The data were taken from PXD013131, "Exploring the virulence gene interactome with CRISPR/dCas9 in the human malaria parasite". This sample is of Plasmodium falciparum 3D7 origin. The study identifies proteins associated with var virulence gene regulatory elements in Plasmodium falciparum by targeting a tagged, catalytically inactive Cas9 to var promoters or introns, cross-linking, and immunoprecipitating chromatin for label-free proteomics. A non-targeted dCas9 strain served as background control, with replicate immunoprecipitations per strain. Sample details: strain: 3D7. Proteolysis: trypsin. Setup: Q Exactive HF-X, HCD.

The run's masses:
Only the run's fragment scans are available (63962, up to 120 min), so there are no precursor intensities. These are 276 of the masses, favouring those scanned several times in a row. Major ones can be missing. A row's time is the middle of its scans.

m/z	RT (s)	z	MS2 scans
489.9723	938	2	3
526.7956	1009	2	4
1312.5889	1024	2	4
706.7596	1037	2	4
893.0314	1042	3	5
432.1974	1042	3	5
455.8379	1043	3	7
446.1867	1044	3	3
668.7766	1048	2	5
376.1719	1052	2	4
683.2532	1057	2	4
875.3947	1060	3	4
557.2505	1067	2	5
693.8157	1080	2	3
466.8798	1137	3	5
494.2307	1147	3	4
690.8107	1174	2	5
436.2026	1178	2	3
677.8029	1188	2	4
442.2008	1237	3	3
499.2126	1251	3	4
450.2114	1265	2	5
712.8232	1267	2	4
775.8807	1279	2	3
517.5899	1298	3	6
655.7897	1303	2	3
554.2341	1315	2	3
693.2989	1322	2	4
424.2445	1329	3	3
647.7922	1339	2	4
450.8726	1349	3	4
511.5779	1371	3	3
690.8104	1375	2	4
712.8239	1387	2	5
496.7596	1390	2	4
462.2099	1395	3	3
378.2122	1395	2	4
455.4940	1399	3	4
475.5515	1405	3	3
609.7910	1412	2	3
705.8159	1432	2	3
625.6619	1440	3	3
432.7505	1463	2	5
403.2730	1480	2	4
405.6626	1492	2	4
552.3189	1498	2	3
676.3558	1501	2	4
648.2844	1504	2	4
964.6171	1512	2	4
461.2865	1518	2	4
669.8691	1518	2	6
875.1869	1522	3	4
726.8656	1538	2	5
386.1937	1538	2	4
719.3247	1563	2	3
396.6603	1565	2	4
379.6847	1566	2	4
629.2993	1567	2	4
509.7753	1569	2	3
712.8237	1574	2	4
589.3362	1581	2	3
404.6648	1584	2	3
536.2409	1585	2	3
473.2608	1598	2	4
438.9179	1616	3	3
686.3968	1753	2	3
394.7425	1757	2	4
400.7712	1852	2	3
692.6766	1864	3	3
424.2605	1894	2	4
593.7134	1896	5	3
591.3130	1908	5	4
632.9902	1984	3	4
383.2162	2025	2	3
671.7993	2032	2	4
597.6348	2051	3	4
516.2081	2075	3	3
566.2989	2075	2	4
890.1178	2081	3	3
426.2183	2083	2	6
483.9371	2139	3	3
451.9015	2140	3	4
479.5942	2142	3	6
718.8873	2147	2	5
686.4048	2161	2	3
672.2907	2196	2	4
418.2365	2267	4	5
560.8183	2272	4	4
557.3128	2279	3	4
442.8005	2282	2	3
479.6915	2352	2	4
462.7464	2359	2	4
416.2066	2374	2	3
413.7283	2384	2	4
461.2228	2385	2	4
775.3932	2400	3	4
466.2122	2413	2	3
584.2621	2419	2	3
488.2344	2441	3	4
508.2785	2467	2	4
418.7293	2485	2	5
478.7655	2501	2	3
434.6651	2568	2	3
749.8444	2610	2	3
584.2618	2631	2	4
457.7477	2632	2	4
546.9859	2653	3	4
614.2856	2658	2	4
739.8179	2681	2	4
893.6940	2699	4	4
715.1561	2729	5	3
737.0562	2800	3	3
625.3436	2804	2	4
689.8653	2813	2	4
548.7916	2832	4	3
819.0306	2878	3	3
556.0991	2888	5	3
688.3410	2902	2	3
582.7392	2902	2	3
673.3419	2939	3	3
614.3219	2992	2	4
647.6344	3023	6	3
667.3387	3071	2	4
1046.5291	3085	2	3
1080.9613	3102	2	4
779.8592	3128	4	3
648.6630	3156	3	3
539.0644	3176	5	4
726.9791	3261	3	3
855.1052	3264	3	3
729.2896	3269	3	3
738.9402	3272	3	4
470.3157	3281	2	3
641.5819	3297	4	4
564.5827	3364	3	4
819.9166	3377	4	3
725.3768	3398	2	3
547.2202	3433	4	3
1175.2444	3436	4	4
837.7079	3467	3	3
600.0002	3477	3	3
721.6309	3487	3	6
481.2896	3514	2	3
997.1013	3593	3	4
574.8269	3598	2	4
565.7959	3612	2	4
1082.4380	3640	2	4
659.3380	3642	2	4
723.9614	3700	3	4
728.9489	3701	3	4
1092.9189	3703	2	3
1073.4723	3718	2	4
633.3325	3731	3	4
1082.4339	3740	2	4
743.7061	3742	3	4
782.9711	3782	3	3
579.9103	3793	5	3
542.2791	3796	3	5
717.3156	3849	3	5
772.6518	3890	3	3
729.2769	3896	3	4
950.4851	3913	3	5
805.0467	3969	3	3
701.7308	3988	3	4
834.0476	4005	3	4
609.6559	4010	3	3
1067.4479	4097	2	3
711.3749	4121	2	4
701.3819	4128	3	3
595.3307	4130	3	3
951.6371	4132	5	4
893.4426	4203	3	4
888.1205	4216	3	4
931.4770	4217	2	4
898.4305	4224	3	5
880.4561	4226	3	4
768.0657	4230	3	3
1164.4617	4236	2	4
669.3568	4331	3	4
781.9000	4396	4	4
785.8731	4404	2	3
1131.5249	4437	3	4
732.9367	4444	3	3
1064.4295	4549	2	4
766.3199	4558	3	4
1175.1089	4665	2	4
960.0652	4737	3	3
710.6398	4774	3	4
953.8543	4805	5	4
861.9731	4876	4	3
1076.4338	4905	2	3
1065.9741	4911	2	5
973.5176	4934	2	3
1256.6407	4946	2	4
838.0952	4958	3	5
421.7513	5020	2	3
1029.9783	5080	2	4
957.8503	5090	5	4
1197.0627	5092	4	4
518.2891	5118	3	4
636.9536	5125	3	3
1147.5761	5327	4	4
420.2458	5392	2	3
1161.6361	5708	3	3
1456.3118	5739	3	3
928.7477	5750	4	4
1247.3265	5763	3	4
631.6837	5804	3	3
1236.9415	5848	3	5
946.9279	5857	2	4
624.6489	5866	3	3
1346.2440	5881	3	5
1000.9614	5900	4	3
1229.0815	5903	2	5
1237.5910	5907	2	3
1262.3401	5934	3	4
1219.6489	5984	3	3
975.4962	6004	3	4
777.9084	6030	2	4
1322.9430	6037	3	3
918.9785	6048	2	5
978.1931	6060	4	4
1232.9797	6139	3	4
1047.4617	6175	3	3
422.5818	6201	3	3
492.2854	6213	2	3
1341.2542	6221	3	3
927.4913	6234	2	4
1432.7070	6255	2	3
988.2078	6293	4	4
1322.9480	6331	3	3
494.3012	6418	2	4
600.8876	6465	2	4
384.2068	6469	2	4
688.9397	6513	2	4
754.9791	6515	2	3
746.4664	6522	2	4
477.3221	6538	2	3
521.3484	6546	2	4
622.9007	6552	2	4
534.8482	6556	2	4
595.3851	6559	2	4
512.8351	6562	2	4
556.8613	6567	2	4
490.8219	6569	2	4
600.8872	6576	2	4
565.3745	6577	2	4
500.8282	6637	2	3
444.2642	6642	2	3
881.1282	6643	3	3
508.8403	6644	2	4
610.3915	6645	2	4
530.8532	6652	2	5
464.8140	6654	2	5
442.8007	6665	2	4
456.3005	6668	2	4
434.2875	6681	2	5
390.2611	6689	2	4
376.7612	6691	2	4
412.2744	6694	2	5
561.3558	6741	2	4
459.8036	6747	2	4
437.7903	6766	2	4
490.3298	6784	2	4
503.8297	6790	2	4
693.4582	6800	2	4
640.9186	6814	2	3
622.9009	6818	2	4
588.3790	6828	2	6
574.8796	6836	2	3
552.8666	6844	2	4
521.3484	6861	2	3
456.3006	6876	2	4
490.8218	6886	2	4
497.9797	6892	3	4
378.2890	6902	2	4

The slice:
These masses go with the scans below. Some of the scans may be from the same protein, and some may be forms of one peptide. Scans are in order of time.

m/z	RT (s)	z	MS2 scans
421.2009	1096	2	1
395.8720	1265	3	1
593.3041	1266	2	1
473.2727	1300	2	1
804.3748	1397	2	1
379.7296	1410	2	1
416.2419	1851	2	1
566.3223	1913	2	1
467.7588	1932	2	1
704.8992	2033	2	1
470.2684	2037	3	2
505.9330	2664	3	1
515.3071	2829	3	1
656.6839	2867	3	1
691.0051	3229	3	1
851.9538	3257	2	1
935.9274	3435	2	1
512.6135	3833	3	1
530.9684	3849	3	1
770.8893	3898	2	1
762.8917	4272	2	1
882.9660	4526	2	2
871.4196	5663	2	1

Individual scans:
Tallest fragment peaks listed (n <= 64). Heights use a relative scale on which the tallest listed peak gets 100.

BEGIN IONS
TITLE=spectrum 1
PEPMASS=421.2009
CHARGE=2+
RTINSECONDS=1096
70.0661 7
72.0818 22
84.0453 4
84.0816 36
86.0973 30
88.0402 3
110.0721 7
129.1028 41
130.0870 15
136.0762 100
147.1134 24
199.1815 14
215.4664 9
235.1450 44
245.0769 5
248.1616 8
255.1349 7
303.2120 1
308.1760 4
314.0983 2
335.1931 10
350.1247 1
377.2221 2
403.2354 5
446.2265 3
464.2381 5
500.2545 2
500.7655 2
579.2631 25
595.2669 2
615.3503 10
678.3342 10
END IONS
Match: YVDESTK, 99%
Protein: 40S ribosomal protein S16, putative (PF3D7_0813900, Q8IAX5)
Fragment matches: 147.1134 y1 | 248.1616 y2 | 335.1931 y3 | 464.2381 y4 | 579.2631 y5 | 678.3342 y6 | 129.1028 y1-H2O | 130.0870 y1-NH3 | 446.2265 y4-H2O | 235.1450 a2 | 245.0769 int. DE | 72.0818 imm. V | 84.0453 imm. E-H2O | 84.0816 imm. K-NH3 | 88.0402 imm. D | 136.0762 imm. Y

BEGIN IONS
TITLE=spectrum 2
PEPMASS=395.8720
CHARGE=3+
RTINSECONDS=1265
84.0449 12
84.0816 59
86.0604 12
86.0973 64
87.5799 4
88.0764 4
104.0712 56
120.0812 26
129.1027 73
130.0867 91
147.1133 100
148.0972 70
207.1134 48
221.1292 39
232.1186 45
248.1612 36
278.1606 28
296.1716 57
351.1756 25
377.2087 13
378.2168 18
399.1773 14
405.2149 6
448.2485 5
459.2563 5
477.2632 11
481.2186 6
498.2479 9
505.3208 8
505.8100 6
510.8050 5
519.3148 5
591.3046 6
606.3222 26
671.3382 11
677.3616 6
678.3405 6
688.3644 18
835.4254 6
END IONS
Match: VNHFPNTQTK, 99%
Protein: Uncharacterized protein (PF3D7_1036900, A0A143ZYL5)
Fragment matches: 147.1133 y1 | 248.1612 y2 | 477.2632 y4 | 591.3046 y5 | 688.3644 y6 | 835.4254 y7 | 351.1756 b3 | 498.2479 b4 | 129.1027 y1-H2O | 130.0867 y1-NH3 | 459.2563 y4-H2O | 671.3382 y6-NH3 | 481.2186 b4-NH3 | 399.1773 int. NHF | 84.0449 imm. Q-NH3 | 84.0816 imm. K-NH3 | 120.0812 imm. F

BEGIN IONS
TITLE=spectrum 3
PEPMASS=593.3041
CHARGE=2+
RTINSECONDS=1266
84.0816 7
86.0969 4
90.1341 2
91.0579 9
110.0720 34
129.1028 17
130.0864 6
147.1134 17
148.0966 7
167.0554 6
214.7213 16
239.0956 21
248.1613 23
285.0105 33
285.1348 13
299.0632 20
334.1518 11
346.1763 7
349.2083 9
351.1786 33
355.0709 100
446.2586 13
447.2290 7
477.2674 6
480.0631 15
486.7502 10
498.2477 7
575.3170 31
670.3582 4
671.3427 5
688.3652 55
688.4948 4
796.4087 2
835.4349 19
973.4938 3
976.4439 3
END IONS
Same neutral mass as scan 2, in a different charge state and at about the same time. Recurring here: that scan's b3, b4, y1, y2, y4, y6 and y7.
Match: VNHFPNTQTK, 99%
Protein: Uncharacterized protein (PF3D7_1036900, A0A143ZYL5)
Fragment matches: 147.1134 y1 | 248.1613 y2 | 477.2674 y4 | 688.3652 y6 | 835.4349 y7 | 486.7502 y8++ | 351.1786 b3 | 498.2477 b4 | 129.1028 y1-H2O | 130.0864 y1-NH3 | 670.3582 y6-H2O | 671.3427 y6-NH3 | 334.1518 b3-NH3 | 84.0816 imm. K-NH3 | 110.0720 imm. H

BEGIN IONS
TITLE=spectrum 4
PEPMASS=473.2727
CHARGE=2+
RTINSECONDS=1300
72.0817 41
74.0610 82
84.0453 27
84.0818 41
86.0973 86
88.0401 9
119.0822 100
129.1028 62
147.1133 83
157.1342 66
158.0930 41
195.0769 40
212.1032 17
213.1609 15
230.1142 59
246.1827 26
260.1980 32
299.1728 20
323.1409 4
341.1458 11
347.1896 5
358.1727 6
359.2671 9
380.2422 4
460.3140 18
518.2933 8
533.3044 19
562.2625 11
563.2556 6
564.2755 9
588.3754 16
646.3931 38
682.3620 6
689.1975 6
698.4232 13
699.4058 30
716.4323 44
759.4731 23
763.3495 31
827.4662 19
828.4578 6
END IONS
Match: TQQQTLVK, 99%
Protein: Uncharacterized protein (PF3D7_1036900, A0A143ZYL5)
Fragment matches: 147.1133 y1 | 246.1827 y2 | 359.2671 y3 | 460.3140 y4 | 588.3754 y5 | 716.4323 y6 | 230.1142 b2 | 358.1727 b3 | 129.1028 y1-H2O | 698.4232 y6-H2O | 699.4058 y6-NH3 | 827.4662 y7-NH3 | 212.1032 b2-H2O | 341.1458 b3-NH3 | 74.0610 a1 | 213.1609 int. LV | 72.0817 imm. V | 84.0453 imm. Q-NH3 | 84.0818 imm. K-NH3 | 86.0973 imm. L/I

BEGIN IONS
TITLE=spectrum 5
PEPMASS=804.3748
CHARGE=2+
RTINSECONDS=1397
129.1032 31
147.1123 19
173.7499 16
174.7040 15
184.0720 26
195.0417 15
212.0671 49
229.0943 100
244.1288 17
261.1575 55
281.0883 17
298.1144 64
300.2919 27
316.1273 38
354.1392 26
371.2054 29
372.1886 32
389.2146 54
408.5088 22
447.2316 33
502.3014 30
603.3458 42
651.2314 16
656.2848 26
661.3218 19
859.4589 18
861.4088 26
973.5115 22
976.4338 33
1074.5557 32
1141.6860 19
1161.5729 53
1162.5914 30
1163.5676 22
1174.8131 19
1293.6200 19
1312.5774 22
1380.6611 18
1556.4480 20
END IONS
Match: NNSMSTNQQTIQNK, 99%
Protein: Uncharacterized protein (PF3D7_1036900, A0A143ZYL5)
Fragment matches: 147.1123 y1 | 261.1575 y2 | 389.2146 y3 | 502.3014 y4 | 603.3458 y5 | 859.4589 y7 | 973.5115 y8 | 1074.5557 y9 | 1161.5729 y10 | 229.0943 b2 | 316.1273 b3 | 129.1032 y1-H2O | 244.1288 y2-NH3 | 371.2054 y3-H2O | 372.1886 y3-NH3 | 212.0671 b2-NH3 | 298.1144 b3-H2O

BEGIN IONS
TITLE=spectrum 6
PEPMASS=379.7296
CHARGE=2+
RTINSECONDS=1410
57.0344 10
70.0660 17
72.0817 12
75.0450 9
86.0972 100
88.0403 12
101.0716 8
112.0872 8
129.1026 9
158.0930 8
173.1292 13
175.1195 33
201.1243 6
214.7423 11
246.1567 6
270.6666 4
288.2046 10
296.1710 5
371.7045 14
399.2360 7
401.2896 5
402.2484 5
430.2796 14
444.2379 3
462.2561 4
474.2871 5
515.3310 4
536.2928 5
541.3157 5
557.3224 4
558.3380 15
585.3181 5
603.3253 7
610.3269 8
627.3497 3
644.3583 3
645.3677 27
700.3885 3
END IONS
Match: ISQALAR, 95%
Protein: DNA helicase (PF3D7_0705400, Q8IC16)
Fragment matches: 175.1195 y1 | 246.1567 y2 | 430.2796 y4 | 558.3380 y5 | 645.3677 y6 | 201.1243 b2 | 158.0930 y1-NH3 | 541.3157 y5-NH3 | 173.1292 a2 | 86.0972 imm. L/I | 101.0716 imm. Q | 112.0872 imm. R-NH3

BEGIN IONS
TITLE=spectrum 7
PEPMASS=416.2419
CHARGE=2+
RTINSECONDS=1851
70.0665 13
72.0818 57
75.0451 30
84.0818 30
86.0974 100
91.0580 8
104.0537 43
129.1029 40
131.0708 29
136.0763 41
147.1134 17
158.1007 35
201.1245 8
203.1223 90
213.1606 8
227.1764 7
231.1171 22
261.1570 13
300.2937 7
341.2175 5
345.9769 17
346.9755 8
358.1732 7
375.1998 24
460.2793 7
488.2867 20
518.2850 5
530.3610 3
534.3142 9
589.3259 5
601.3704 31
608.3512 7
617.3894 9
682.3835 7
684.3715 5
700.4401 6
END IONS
Match: MVIINNK, 99%
Protein: Uncharacterized protein (PF3D7_1036900, A0A143ZYL5)
Fragment matches: 147.1134 y1 | 261.1570 y2 | 375.1998 y3 | 488.2867 y4 | 601.3704 y5 | 700.4401 y6 | 231.1171 b2 | 129.1029 y1-H2O | 358.1732 y3-NH3 | 203.1223 a2 | 213.1606 int. VI | 227.1764 int. II | 341.2175 int. IIN | 72.0818 imm. V | 84.0818 imm. K-NH3 | 86.0974 imm. L/I | 104.0537 imm. M

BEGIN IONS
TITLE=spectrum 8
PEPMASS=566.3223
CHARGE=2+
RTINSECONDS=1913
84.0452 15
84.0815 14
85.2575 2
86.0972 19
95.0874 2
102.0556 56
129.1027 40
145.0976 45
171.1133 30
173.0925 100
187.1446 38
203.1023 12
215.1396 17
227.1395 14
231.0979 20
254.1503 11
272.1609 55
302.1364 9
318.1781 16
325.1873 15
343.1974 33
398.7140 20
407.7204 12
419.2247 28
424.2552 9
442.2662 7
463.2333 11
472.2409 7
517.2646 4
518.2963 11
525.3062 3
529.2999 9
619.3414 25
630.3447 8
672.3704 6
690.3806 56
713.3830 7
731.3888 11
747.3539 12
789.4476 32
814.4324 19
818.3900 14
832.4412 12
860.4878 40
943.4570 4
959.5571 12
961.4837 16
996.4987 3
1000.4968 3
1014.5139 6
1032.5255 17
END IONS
Match: TAVAVATVTNGK, 99%
Protein: 40S ribosomal protein S16, putative (PF3D7_0813900, Q8IAX5)
Fragment matches: 318.1781 y3 | 419.2247 y4 | 518.2963 y5 | 619.3414 y6 | 690.3806 y7 | 789.4476 y8 | 860.4878 y9 | 959.5571 y10 | 173.0925 b2 | 272.1609 b3 | 343.1974 b4 | 442.2662 b5 | 129.1027 y1-H2O | 672.3704 y7-H2O | 254.1503 b3-H2O | 325.1873 b4-H2O | 424.2552 b5-H2O | 145.0976 a2 | 171.1133 int. AV | 84.0815 imm. K-NH3

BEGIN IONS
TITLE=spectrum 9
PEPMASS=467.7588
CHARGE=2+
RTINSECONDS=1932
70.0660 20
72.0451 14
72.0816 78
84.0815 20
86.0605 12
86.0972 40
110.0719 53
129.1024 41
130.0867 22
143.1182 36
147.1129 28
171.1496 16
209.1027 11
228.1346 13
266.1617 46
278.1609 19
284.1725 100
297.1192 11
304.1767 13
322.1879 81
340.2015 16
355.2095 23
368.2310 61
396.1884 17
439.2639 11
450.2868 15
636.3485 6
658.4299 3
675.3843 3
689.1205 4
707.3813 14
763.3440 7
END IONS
Match: unknown

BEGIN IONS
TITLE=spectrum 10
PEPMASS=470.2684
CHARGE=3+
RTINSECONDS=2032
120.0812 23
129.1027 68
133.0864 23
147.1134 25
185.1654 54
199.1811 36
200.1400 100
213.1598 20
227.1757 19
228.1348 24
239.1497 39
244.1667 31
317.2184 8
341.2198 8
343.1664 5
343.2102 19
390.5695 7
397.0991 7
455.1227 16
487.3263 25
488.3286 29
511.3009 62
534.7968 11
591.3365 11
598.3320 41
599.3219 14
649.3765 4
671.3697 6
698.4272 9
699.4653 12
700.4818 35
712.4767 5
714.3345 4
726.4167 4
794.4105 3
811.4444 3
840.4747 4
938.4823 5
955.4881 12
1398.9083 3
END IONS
Match: NIILDNKSPAPAR, 99%
Protein: 60S acidic ribosomal protein P0 (PF3D7_1130200, Q8II61)
Fragment matches: 343.2102 y3 | 511.3009 y5 | 598.3320 y6 | 840.4747 y8 | 534.7968 y10++ | 591.3365 y11++ | 228.1348 b2 | 341.2198 b3 | 200.1400 a2

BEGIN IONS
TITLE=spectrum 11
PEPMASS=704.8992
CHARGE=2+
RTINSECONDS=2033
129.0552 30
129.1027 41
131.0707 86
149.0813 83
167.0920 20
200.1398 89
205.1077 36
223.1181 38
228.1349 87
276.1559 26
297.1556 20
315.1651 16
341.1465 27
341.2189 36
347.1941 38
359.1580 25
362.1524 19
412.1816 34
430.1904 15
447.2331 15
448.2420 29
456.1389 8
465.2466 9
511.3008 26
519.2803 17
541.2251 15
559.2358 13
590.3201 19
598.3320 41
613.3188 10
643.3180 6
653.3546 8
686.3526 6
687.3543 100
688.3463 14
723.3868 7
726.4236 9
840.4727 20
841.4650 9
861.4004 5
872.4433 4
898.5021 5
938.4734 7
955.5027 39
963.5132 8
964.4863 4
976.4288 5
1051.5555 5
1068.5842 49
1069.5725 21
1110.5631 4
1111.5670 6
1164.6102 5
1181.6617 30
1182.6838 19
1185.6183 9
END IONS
Same neutral mass as scan 10, in a different charge state and at about the same time. Recurring here: that scan's b2, b3, y5, y6 and y8.
Match: NIILDNKSPAPAR, 99%
Protein: 60S acidic ribosomal protein P0 (PF3D7_1130200, Q8II61)
Fragment matches: 511.3008 y5 | 598.3320 y6 | 726.4236 y7 | 840.4727 y8 | 955.5027 y9 | 1068.5842 y10 | 1181.6617 y11 | 228.1349 b2 | 341.2189 b3 | 898.5021 b8 | 938.4734 y9-NH3 | 1051.5555 y10-NH3 | 200.1398 a2

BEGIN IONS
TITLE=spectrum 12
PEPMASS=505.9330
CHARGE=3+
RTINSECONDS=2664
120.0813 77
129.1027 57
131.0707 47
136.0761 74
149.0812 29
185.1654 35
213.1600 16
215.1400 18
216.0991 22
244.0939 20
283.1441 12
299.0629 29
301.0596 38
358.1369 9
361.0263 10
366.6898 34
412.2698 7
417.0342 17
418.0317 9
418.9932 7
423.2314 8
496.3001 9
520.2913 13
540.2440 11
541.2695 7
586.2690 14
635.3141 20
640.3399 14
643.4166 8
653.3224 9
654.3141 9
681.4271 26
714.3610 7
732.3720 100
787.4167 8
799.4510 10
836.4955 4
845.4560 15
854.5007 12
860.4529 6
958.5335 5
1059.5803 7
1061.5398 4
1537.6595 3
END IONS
Match: NENVTLLPDMNKK, 99%
Protein: Uncharacterized protein (PF3D7_1036900, A0A143ZYL5)
Fragment matches: 520.2913 y4 | 635.3141 y5 | 732.3720 y6 | 366.6898 y6++ | 845.4560 y7 | 423.2314 y7++ | 958.5335 y8 | 1059.5803 y9 | 244.0939 b2 | 358.1369 b3 | 129.1027 y1-H2O | 714.3610 y6-H2O | 540.2440 b5-H2O | 653.3224 b6-H2O | 654.3141 b6-NH3 | 216.0991 a2 | 586.2690 int. PDMNK

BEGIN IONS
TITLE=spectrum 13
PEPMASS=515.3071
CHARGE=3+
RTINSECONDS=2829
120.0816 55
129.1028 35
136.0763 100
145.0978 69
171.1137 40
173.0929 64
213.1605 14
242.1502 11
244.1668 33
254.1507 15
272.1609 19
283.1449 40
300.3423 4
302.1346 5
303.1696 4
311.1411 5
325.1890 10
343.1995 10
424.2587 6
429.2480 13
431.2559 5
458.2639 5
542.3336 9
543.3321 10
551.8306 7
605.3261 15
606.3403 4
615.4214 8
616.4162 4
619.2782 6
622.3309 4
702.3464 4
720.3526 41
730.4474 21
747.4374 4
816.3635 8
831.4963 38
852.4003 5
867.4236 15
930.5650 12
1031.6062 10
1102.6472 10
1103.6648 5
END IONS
Against scan 8, the neutral mass is about 412.27 Da heavier. The peaks in common include that scan's b2, b3 and b4. Shifted by that mass: scan 8's y3 to 730.4474 (y7 here), y4 to 831.4963 (y8 here), y5 to 930.5650 (y9 here), y6 to 1031.6062 (y10 here), y7 to 1102.6472 (y11 here).
Match: TAVAVATVTN[Deamidated]GKGLIK, 98%
Protein: 40S ribosomal protein S16, putative (PF3D7_0813900, Q8IAX5)
Fragment matches: 615.4214 y6 | 730.4474 y7 | 831.4963 y8 | 930.5650 y9 | 1031.6062 y10 | 1102.6472 y11 | 551.8306 y11++ | 173.0929 b2 | 272.1609 b3 | 343.1995 b4 | 129.1028 y1-H2O | 254.1507 b3-H2O | 325.1890 b4-H2O | 424.2587 b5-H2O | 145.0978 a2 | 244.1668 a3 | 171.1137 int. AV | 242.1502 int. AVA

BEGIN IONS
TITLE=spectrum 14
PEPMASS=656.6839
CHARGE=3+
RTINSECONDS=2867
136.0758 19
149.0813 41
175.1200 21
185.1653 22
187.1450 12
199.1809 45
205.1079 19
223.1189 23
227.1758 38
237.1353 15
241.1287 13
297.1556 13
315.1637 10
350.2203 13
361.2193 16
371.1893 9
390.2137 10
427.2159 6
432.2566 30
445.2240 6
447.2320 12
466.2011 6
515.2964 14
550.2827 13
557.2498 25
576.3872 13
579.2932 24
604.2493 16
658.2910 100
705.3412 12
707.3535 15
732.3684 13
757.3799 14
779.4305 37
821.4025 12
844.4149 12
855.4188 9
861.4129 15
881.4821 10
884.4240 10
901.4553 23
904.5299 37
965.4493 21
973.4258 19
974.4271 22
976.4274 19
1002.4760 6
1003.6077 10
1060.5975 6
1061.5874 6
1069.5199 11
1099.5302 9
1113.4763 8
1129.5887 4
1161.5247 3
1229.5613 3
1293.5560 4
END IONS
Match: ILIVHVDNVGSNQM[Oxidation]ASVR, 99%
Protein: 60S acidic ribosomal protein P0 (PF3D7_1130200, Q8II61)
Fragment matches: 175.1200 y1 | 361.2193 y3 | 432.2566 y4 | 579.2932 y5 | 707.3535 y6 | 821.4025 y7 | 965.4493 y9 | 227.1758 b2 | 576.3872 b5 | 904.5299 b8 | 1003.6077 b9 | 515.2964 y5-CH4SO | 901.4553 y9-CH4SO | 1161.5247 y11-NH3 | 199.1809 a2 | 350.2203 int. IVH

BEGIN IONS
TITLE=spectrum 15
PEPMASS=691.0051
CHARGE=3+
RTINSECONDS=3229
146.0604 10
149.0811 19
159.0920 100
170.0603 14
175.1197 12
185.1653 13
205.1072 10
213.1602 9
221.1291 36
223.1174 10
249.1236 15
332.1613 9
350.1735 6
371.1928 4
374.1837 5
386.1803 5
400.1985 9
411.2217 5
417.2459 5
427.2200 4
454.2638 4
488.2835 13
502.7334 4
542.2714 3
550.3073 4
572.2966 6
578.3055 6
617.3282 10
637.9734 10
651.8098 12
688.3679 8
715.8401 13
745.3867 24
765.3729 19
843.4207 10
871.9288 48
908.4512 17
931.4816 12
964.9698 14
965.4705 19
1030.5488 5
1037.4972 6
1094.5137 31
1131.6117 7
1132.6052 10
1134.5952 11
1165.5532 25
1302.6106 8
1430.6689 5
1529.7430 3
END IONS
Match: AAWGK[Formyl]VGGHAAEYGAEALER, 90%
Protein: Hemoglobin subunit alpha (HBA, P01966, Bos taurus) (or a close relative), a common contaminant
Fragment matches: 175.1197 y1 | 417.2459 y3 | 488.2835 y4 | 617.3282 y5 | 688.3679 y6 | 745.3867 y7 | 908.4512 y8 | 1037.4972 y9 | 1430.6689 y14 | 715.8401 y14++ | 1529.7430 y15 | 765.3729 y15++ | 843.4207 y16++ | 871.9288 y17++ | 964.9698 y18++ | 386.1803 b4 | 542.2714 b5 | 400.1985 int. WGK[Formyl] | 159.0920 imm. W | 965.4705 y18++ isotope

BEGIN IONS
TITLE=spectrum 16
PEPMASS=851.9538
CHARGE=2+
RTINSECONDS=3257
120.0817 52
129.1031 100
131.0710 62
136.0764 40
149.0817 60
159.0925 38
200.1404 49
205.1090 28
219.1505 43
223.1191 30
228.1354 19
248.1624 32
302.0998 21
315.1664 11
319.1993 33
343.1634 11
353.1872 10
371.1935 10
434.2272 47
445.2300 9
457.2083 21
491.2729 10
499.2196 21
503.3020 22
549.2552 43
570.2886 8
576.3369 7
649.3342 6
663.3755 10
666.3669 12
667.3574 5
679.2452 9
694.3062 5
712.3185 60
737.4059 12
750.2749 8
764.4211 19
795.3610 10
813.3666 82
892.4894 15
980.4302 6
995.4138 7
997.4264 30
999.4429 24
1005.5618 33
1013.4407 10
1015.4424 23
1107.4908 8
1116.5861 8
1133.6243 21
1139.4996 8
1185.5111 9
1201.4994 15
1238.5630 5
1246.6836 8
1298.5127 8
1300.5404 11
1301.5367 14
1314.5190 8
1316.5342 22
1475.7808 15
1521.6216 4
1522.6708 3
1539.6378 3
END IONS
Match: NINDLQLQTSTQSLK, 99%
Protein: Uncharacterized protein (PF3D7_1036900, A0A143ZYL5)
Fragment matches: 576.3369 y5 | 663.3755 y6 | 764.4211 y7 | 892.4894 y8 | 1005.5618 y9 | 1133.6243 y10 | 1475.7808 y13 | 228.1354 b2 | 457.2083 b4 | 570.2886 b5 | 129.1031 y1-H2O | 1116.5861 y10-NH3 | 200.1404 a2

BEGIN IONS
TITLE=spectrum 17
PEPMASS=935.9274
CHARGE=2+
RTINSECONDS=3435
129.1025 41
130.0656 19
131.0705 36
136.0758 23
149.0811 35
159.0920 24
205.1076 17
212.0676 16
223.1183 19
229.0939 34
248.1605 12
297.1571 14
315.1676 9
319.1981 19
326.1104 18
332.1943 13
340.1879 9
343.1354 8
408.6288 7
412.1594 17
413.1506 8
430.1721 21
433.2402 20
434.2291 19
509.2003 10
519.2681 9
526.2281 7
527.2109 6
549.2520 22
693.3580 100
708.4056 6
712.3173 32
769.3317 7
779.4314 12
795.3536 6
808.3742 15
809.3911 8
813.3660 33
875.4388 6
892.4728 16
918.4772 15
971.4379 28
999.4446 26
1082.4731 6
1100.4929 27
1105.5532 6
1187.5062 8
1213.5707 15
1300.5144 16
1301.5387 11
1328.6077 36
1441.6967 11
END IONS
Match: NNNSIDLEYDPYTGQK, 99%
Protein: Uncharacterized protein (PF3D7_1036900, A0A143ZYL5)
Fragment matches: 332.1943 y3 | 433.2402 y4 | 693.3580 y6 | 808.3742 y7 | 971.4379 y8 | 1100.4929 y9 | 1213.5707 y10 | 1328.6077 y11 | 1441.6967 y12 | 229.0939 b2 | 343.1354 b3 | 430.1721 b4 | 129.1025 y1-H2O | 315.1676 y3-NH3 | 1082.4731 y9-H2O | 813.3660 y14-NH3++ | 212.0676 b2-NH3 | 326.1104 b3-NH3 | 412.1594 b4-H2O | 526.2281 b5-NH3 | 136.0758 imm. Y

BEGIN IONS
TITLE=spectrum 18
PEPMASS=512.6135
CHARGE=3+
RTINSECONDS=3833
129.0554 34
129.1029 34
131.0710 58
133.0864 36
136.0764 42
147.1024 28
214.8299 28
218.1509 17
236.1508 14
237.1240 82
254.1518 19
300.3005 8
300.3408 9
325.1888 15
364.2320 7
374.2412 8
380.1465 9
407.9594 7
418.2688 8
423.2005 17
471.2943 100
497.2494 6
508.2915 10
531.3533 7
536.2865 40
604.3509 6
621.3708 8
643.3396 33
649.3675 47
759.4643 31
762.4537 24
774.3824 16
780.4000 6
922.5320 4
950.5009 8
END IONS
Match: GDIHILLMGDPGVAK, 99%
Protein: DNA helicase (PF3D7_0705400, Q8IC16)
Fragment matches: 218.1509 y2 | 374.2412 y4 | 471.2943 y5 | 236.1508 y5++ | 643.3396 y7 | 774.3824 y8 | 423.2005 b4 | 536.2865 b5 | 649.3675 b6 | 325.1888 b6++ | 762.4537 b7 | 129.1029 y1-H2O | 508.2915 a5 | 621.3708 a6 | 254.1518 int. PGV

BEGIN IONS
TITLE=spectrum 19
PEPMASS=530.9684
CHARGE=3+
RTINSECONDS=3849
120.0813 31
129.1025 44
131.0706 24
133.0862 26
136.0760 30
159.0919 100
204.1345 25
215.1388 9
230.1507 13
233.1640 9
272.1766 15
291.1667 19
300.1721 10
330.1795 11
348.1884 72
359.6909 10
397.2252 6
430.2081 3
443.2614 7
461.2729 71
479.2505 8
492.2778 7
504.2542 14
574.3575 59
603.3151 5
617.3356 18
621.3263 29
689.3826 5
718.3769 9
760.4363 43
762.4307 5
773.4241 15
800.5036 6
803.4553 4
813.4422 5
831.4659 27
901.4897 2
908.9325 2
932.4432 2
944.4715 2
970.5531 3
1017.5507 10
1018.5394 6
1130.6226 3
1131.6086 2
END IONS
Match: TKVYEPLWLIGSGK, 99%
Protein: 40S ribosomal protein S16, putative (PF3D7_0813900, Q8IAX5)
Fragment matches: 204.1345 y2 | 291.1667 y3 | 348.1884 y4 | 461.2729 y5 | 574.3575 y6 | 760.4363 y7 | 230.1507 b2 | 492.2778 b4 | 621.3263 b5 | 718.3769 b6 | 359.6909 b6++ | 831.4659 b7 | 1017.5507 b8 | 1130.6226 b9 | 129.1025 y1-H2O | 330.1795 y4-H2O | 443.2614 y5-H2O | 603.3151 b5-H2O | 813.4422 b7-H2O | 272.1766 int. LW-CO | 300.1721 int. LW | 397.2252 int. PLW | 136.0760 imm. Y | 159.0919 imm. W

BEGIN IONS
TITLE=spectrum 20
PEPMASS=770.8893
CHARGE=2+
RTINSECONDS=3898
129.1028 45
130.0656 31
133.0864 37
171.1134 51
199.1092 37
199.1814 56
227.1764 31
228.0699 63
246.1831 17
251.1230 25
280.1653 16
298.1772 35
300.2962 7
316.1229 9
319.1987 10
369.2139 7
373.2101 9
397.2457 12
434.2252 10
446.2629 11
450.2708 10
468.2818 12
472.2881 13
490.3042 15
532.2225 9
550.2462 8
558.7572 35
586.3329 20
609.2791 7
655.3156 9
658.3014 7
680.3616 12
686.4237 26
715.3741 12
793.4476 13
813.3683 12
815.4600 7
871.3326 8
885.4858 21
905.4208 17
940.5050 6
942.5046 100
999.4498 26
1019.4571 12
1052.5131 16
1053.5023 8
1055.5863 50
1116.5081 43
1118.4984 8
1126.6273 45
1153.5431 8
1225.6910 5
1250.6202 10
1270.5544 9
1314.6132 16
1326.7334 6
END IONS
Match: LIPTPNSYFM[Oxidation]DVK, 99%
Protein: 40S ribosomal protein S27 (PF3D7_1308300, Q8IEN2)
Fragment matches: 246.1831 y2 | 655.3156 y5 | 905.4208 y7 | 1019.4571 y8 | 1116.5081 y9 | 558.7572 y9++ | 609.2791 y10++ | 1314.6132 y11 | 227.1764 b2 | 129.1028 y1-H2O | 1052.5131 y9-CH4SO | 550.2462 y9-NH3++ | 1250.6202 y11-CH4SO | 199.1814 a2

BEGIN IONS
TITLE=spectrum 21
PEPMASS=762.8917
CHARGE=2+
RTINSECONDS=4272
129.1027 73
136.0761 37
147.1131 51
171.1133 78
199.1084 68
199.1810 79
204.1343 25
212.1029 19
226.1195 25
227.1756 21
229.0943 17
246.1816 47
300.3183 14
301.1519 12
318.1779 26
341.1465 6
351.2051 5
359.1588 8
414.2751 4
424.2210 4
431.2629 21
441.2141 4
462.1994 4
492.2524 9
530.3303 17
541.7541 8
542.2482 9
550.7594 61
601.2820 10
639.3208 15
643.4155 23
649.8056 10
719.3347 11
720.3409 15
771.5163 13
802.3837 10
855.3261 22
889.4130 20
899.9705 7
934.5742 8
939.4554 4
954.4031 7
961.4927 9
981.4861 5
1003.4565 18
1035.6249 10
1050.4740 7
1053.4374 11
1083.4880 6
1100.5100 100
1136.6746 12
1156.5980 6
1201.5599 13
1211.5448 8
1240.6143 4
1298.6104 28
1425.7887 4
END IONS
Compared with scan 20, this peptide measures about 16.00 Da lighter. Recurring here: scan 20's b2 and y2. Shifted by that mass, divided by the ion's charge: scan 20's y5 to 639.3208, y7 to 889.4130, y8 to 1003.4565, y9 to 1100.5100, y9++ to 550.7594.
Match: LIPTPNSYFMDVK, 99%
Protein: 40S ribosomal protein S27 (PF3D7_1308300, Q8IEN2)
Fragment matches: 147.1131 y1 | 246.1816 y2 | 492.2524 y4 | 639.3208 y5 | 802.3837 y6 | 889.4130 y7 | 1003.4565 y8 | 1100.5100 y9 | 550.7594 y9++ | 1201.5599 y10 | 601.2820 y10++ | 1298.6104 y11 | 649.8056 y11++ | 227.1756 b2 | 129.1027 y1-H2O | 1083.4880 y9-NH3 | 541.7541 y9-H2O++ | 542.2482 y9-NH3++ | 199.1810 a2 | 171.1133 int. PT-CO | 199.1084 int. PT | 212.1029 int. PN | 462.1994 int. PNSY | 136.0761 imm. Y

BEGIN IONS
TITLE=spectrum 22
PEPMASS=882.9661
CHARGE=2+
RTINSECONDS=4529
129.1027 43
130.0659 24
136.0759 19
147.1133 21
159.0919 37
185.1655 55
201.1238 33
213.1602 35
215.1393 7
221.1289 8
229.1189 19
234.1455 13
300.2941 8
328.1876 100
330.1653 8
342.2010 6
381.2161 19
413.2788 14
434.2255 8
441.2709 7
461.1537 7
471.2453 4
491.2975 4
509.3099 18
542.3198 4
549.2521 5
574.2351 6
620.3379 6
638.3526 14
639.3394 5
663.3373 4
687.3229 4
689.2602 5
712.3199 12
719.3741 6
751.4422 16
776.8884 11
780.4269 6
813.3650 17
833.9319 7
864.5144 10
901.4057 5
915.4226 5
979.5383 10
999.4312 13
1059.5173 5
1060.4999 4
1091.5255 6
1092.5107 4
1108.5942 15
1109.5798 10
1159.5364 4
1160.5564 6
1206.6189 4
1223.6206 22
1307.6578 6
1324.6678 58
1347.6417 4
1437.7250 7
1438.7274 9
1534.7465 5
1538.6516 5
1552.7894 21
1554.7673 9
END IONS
Match: VLDITDEDILEKFSK, 99%
Protein: 60S acidic ribosomal protein P0 (PF3D7_1130200, Q8II61)
Fragment matches: 147.1133 y1 | 234.1455 y2 | 381.2161 y3 | 509.3099 y4 | 638.3526 y5 | 751.4422 y6 | 864.5144 y7 | 979.5383 y8 | 1108.5942 y9 | 1223.6206 y10 | 1324.6678 y11 | 719.3741 y12++ | 1552.7894 y13 | 776.8884 y13++ | 213.1602 b2 | 328.1876 b3 | 441.2709 b4 | 542.3198 b5 | 901.4057 b8 | 129.1027 y1-H2O | 491.2975 y4-H2O | 620.3379 y5-H2O | 1307.6578 y11-NH3 | 1534.7465 y13-H2O | 639.3394 b6-H2O | 1109.5798 b10-H2O | 185.1655 a2 | 413.2788 a4 | 201.1238 int. LD-CO | 215.1393 int. IT | 229.1189 int. LD | 330.1653 int. DIT | 342.2010 int. LDI | 461.1537 int. TDED | 471.2453 int. EDIL

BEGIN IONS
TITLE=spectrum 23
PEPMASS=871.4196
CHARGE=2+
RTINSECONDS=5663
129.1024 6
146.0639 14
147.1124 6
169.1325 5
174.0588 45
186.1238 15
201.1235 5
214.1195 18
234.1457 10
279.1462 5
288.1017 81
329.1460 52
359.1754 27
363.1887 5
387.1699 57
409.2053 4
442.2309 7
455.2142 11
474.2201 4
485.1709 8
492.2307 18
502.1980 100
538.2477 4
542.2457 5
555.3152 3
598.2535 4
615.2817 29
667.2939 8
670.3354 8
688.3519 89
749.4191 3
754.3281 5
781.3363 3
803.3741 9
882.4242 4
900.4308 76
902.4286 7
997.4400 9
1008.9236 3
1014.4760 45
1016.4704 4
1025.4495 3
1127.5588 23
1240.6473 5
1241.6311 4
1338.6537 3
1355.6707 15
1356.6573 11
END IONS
Match: [Acetyl]-MNVDLLNPDPVEESK, 99%
Protein: 40S ribosomal protein S27 (PF3D7_1308300, Q8IEN2)
Fragment matches: 147.1124 y1 | 234.1457 y2 | 363.1887 y3 | 492.2307 y4 | 688.3519 y6 | 803.3741 y7 | 900.4308 y8 | 1014.4760 y9 | 1127.5588 y10 | 1240.6473 y11 | 1355.6707 y12 | 174.0588 b1 | 288.1017 b2 | 387.1699 b3 | 502.1980 b4 | 615.2817 b5 | 129.1024 y1-H2O | 474.2201 y4-H2O | 670.3354 y6-H2O | 882.4242 y8-H2O | 997.4400 y9-NH3 | 1338.6537 y12-NH3 | 485.1709 b4-NH3 | 598.2535 b5-NH3 | 146.0639 a1 | 359.1754 a3 | 186.1238 int. NV-CO | 214.1195 int. NV | 329.1460 int. NVD | 409.2053 int. PDPV | 442.2309 int. NVDL | 455.2142 int. PVEE | 538.2477 int. PDPVE | 542.2457 int. PVEES | 667.2939 int. PDPVEE

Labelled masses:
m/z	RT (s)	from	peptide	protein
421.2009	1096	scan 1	YVDESTK	40S ribosomal protein S16, putative (Q8IAX5)
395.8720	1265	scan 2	VNHFPNTQTK	Uncharacterized protein (A0A143ZYL5)
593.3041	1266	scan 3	VNHFPNTQTK	Uncharacterized protein (A0A143ZYL5)
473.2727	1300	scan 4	TQQQTLVK	Uncharacterized protein (A0A143ZYL5)
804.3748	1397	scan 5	NNSMSTNQQTIQNK	Uncharacterized protein (A0A143ZYL5)
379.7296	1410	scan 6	ISQALAR	DNA helicase (Q8IC16)
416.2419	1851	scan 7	MVIINNK	Uncharacterized protein (A0A143ZYL5)
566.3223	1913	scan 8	TAVAVATVTNGK	40S ribosomal protein S16, putative (Q8IAX5)
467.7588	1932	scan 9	not assigned	-
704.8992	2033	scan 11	NIILDNKSPAPAR	60S acidic ribosomal protein P0 (Q8II61)
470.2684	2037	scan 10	NIILDNKSPAPAR	60S acidic ribosomal protein P0 (Q8II61)
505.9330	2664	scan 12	NENVTLLPDMNKK	Uncharacterized protein (A0A143ZYL5)
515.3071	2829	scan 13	TAVAVATVTN[Deamidated]GKGLIK	40S ribosomal protein S16, putative (Q8IAX5)
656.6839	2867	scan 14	ILIVHVDNVGSNQM[Oxidation]ASVR	60S acidic ribosomal protein P0 (Q8II61)
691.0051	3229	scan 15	AAWGK[Formyl]VGGHAAEYGAEALER	HBA of Bos taurus (or a close relative), a contaminant
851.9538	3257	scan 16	NINDLQLQTSTQSLK	Uncharacterized protein (A0A143ZYL5)
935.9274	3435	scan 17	NNNSIDLEYDPYTGQK	Uncharacterized protein (A0A143ZYL5)
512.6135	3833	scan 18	GDIHILLMGDPGVAK	DNA helicase (Q8IC16)
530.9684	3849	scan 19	TKVYEPLWLIGSGK	40S ribosomal protein S16, putative (Q8IAX5)
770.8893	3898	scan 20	LIPTPNSYFM[Oxidation]DVK	40S ribosomal protein S27 (Q8IEN2)
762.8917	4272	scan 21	LIPTPNSYFMDVK	40S ribosomal protein S27 (Q8IEN2)
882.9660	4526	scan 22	VLDITDEDILEKFSK	60S acidic ribosomal protein P0 (Q8II61)
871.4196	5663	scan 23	[Acetyl]-MNVDLLNPDPVEESK	40S ribosomal protein S27 (Q8IEN2)

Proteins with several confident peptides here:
- Scans 1, 8, 13 and 19: 4 peptides of 40S ribosomal protein S16, putative (PF3D7_0813900, Q8IAX5). These scans cover residues 16-31, 47-60 and 97-103 of its 144 residues.
- Scans 2, 3, 4, 5, 7, 12, 16 and 17: 7 peptides of Uncharacterized protein (PF3D7_1036900, A0A143ZYL5). These scans cover residues 175-204, 517-532, 603-610, 1429-1443 and 1452-1465 of its 1681 residues.
- Scans 6 and 18: 2 peptides of DNA helicase (PF3D7_0705400, Q8IC16). These scans cover residues 434-448 and 688-694 of its 821 residues.
- Scans 10, 11, 14 and 22: 3 peptides of 60S acidic ribosomal protein P0 (PF3D7_1130200, Q8II61). These scans cover residues 27-44, 100-112 and 203-217 of its 316 residues.
- Scans 20, 21 and 23: 2 peptides of 40S ribosomal protein S27 (PF3D7_1308300, Q8IEN2). These scans cover residues 1-15 and 22-34 of its 82 residues.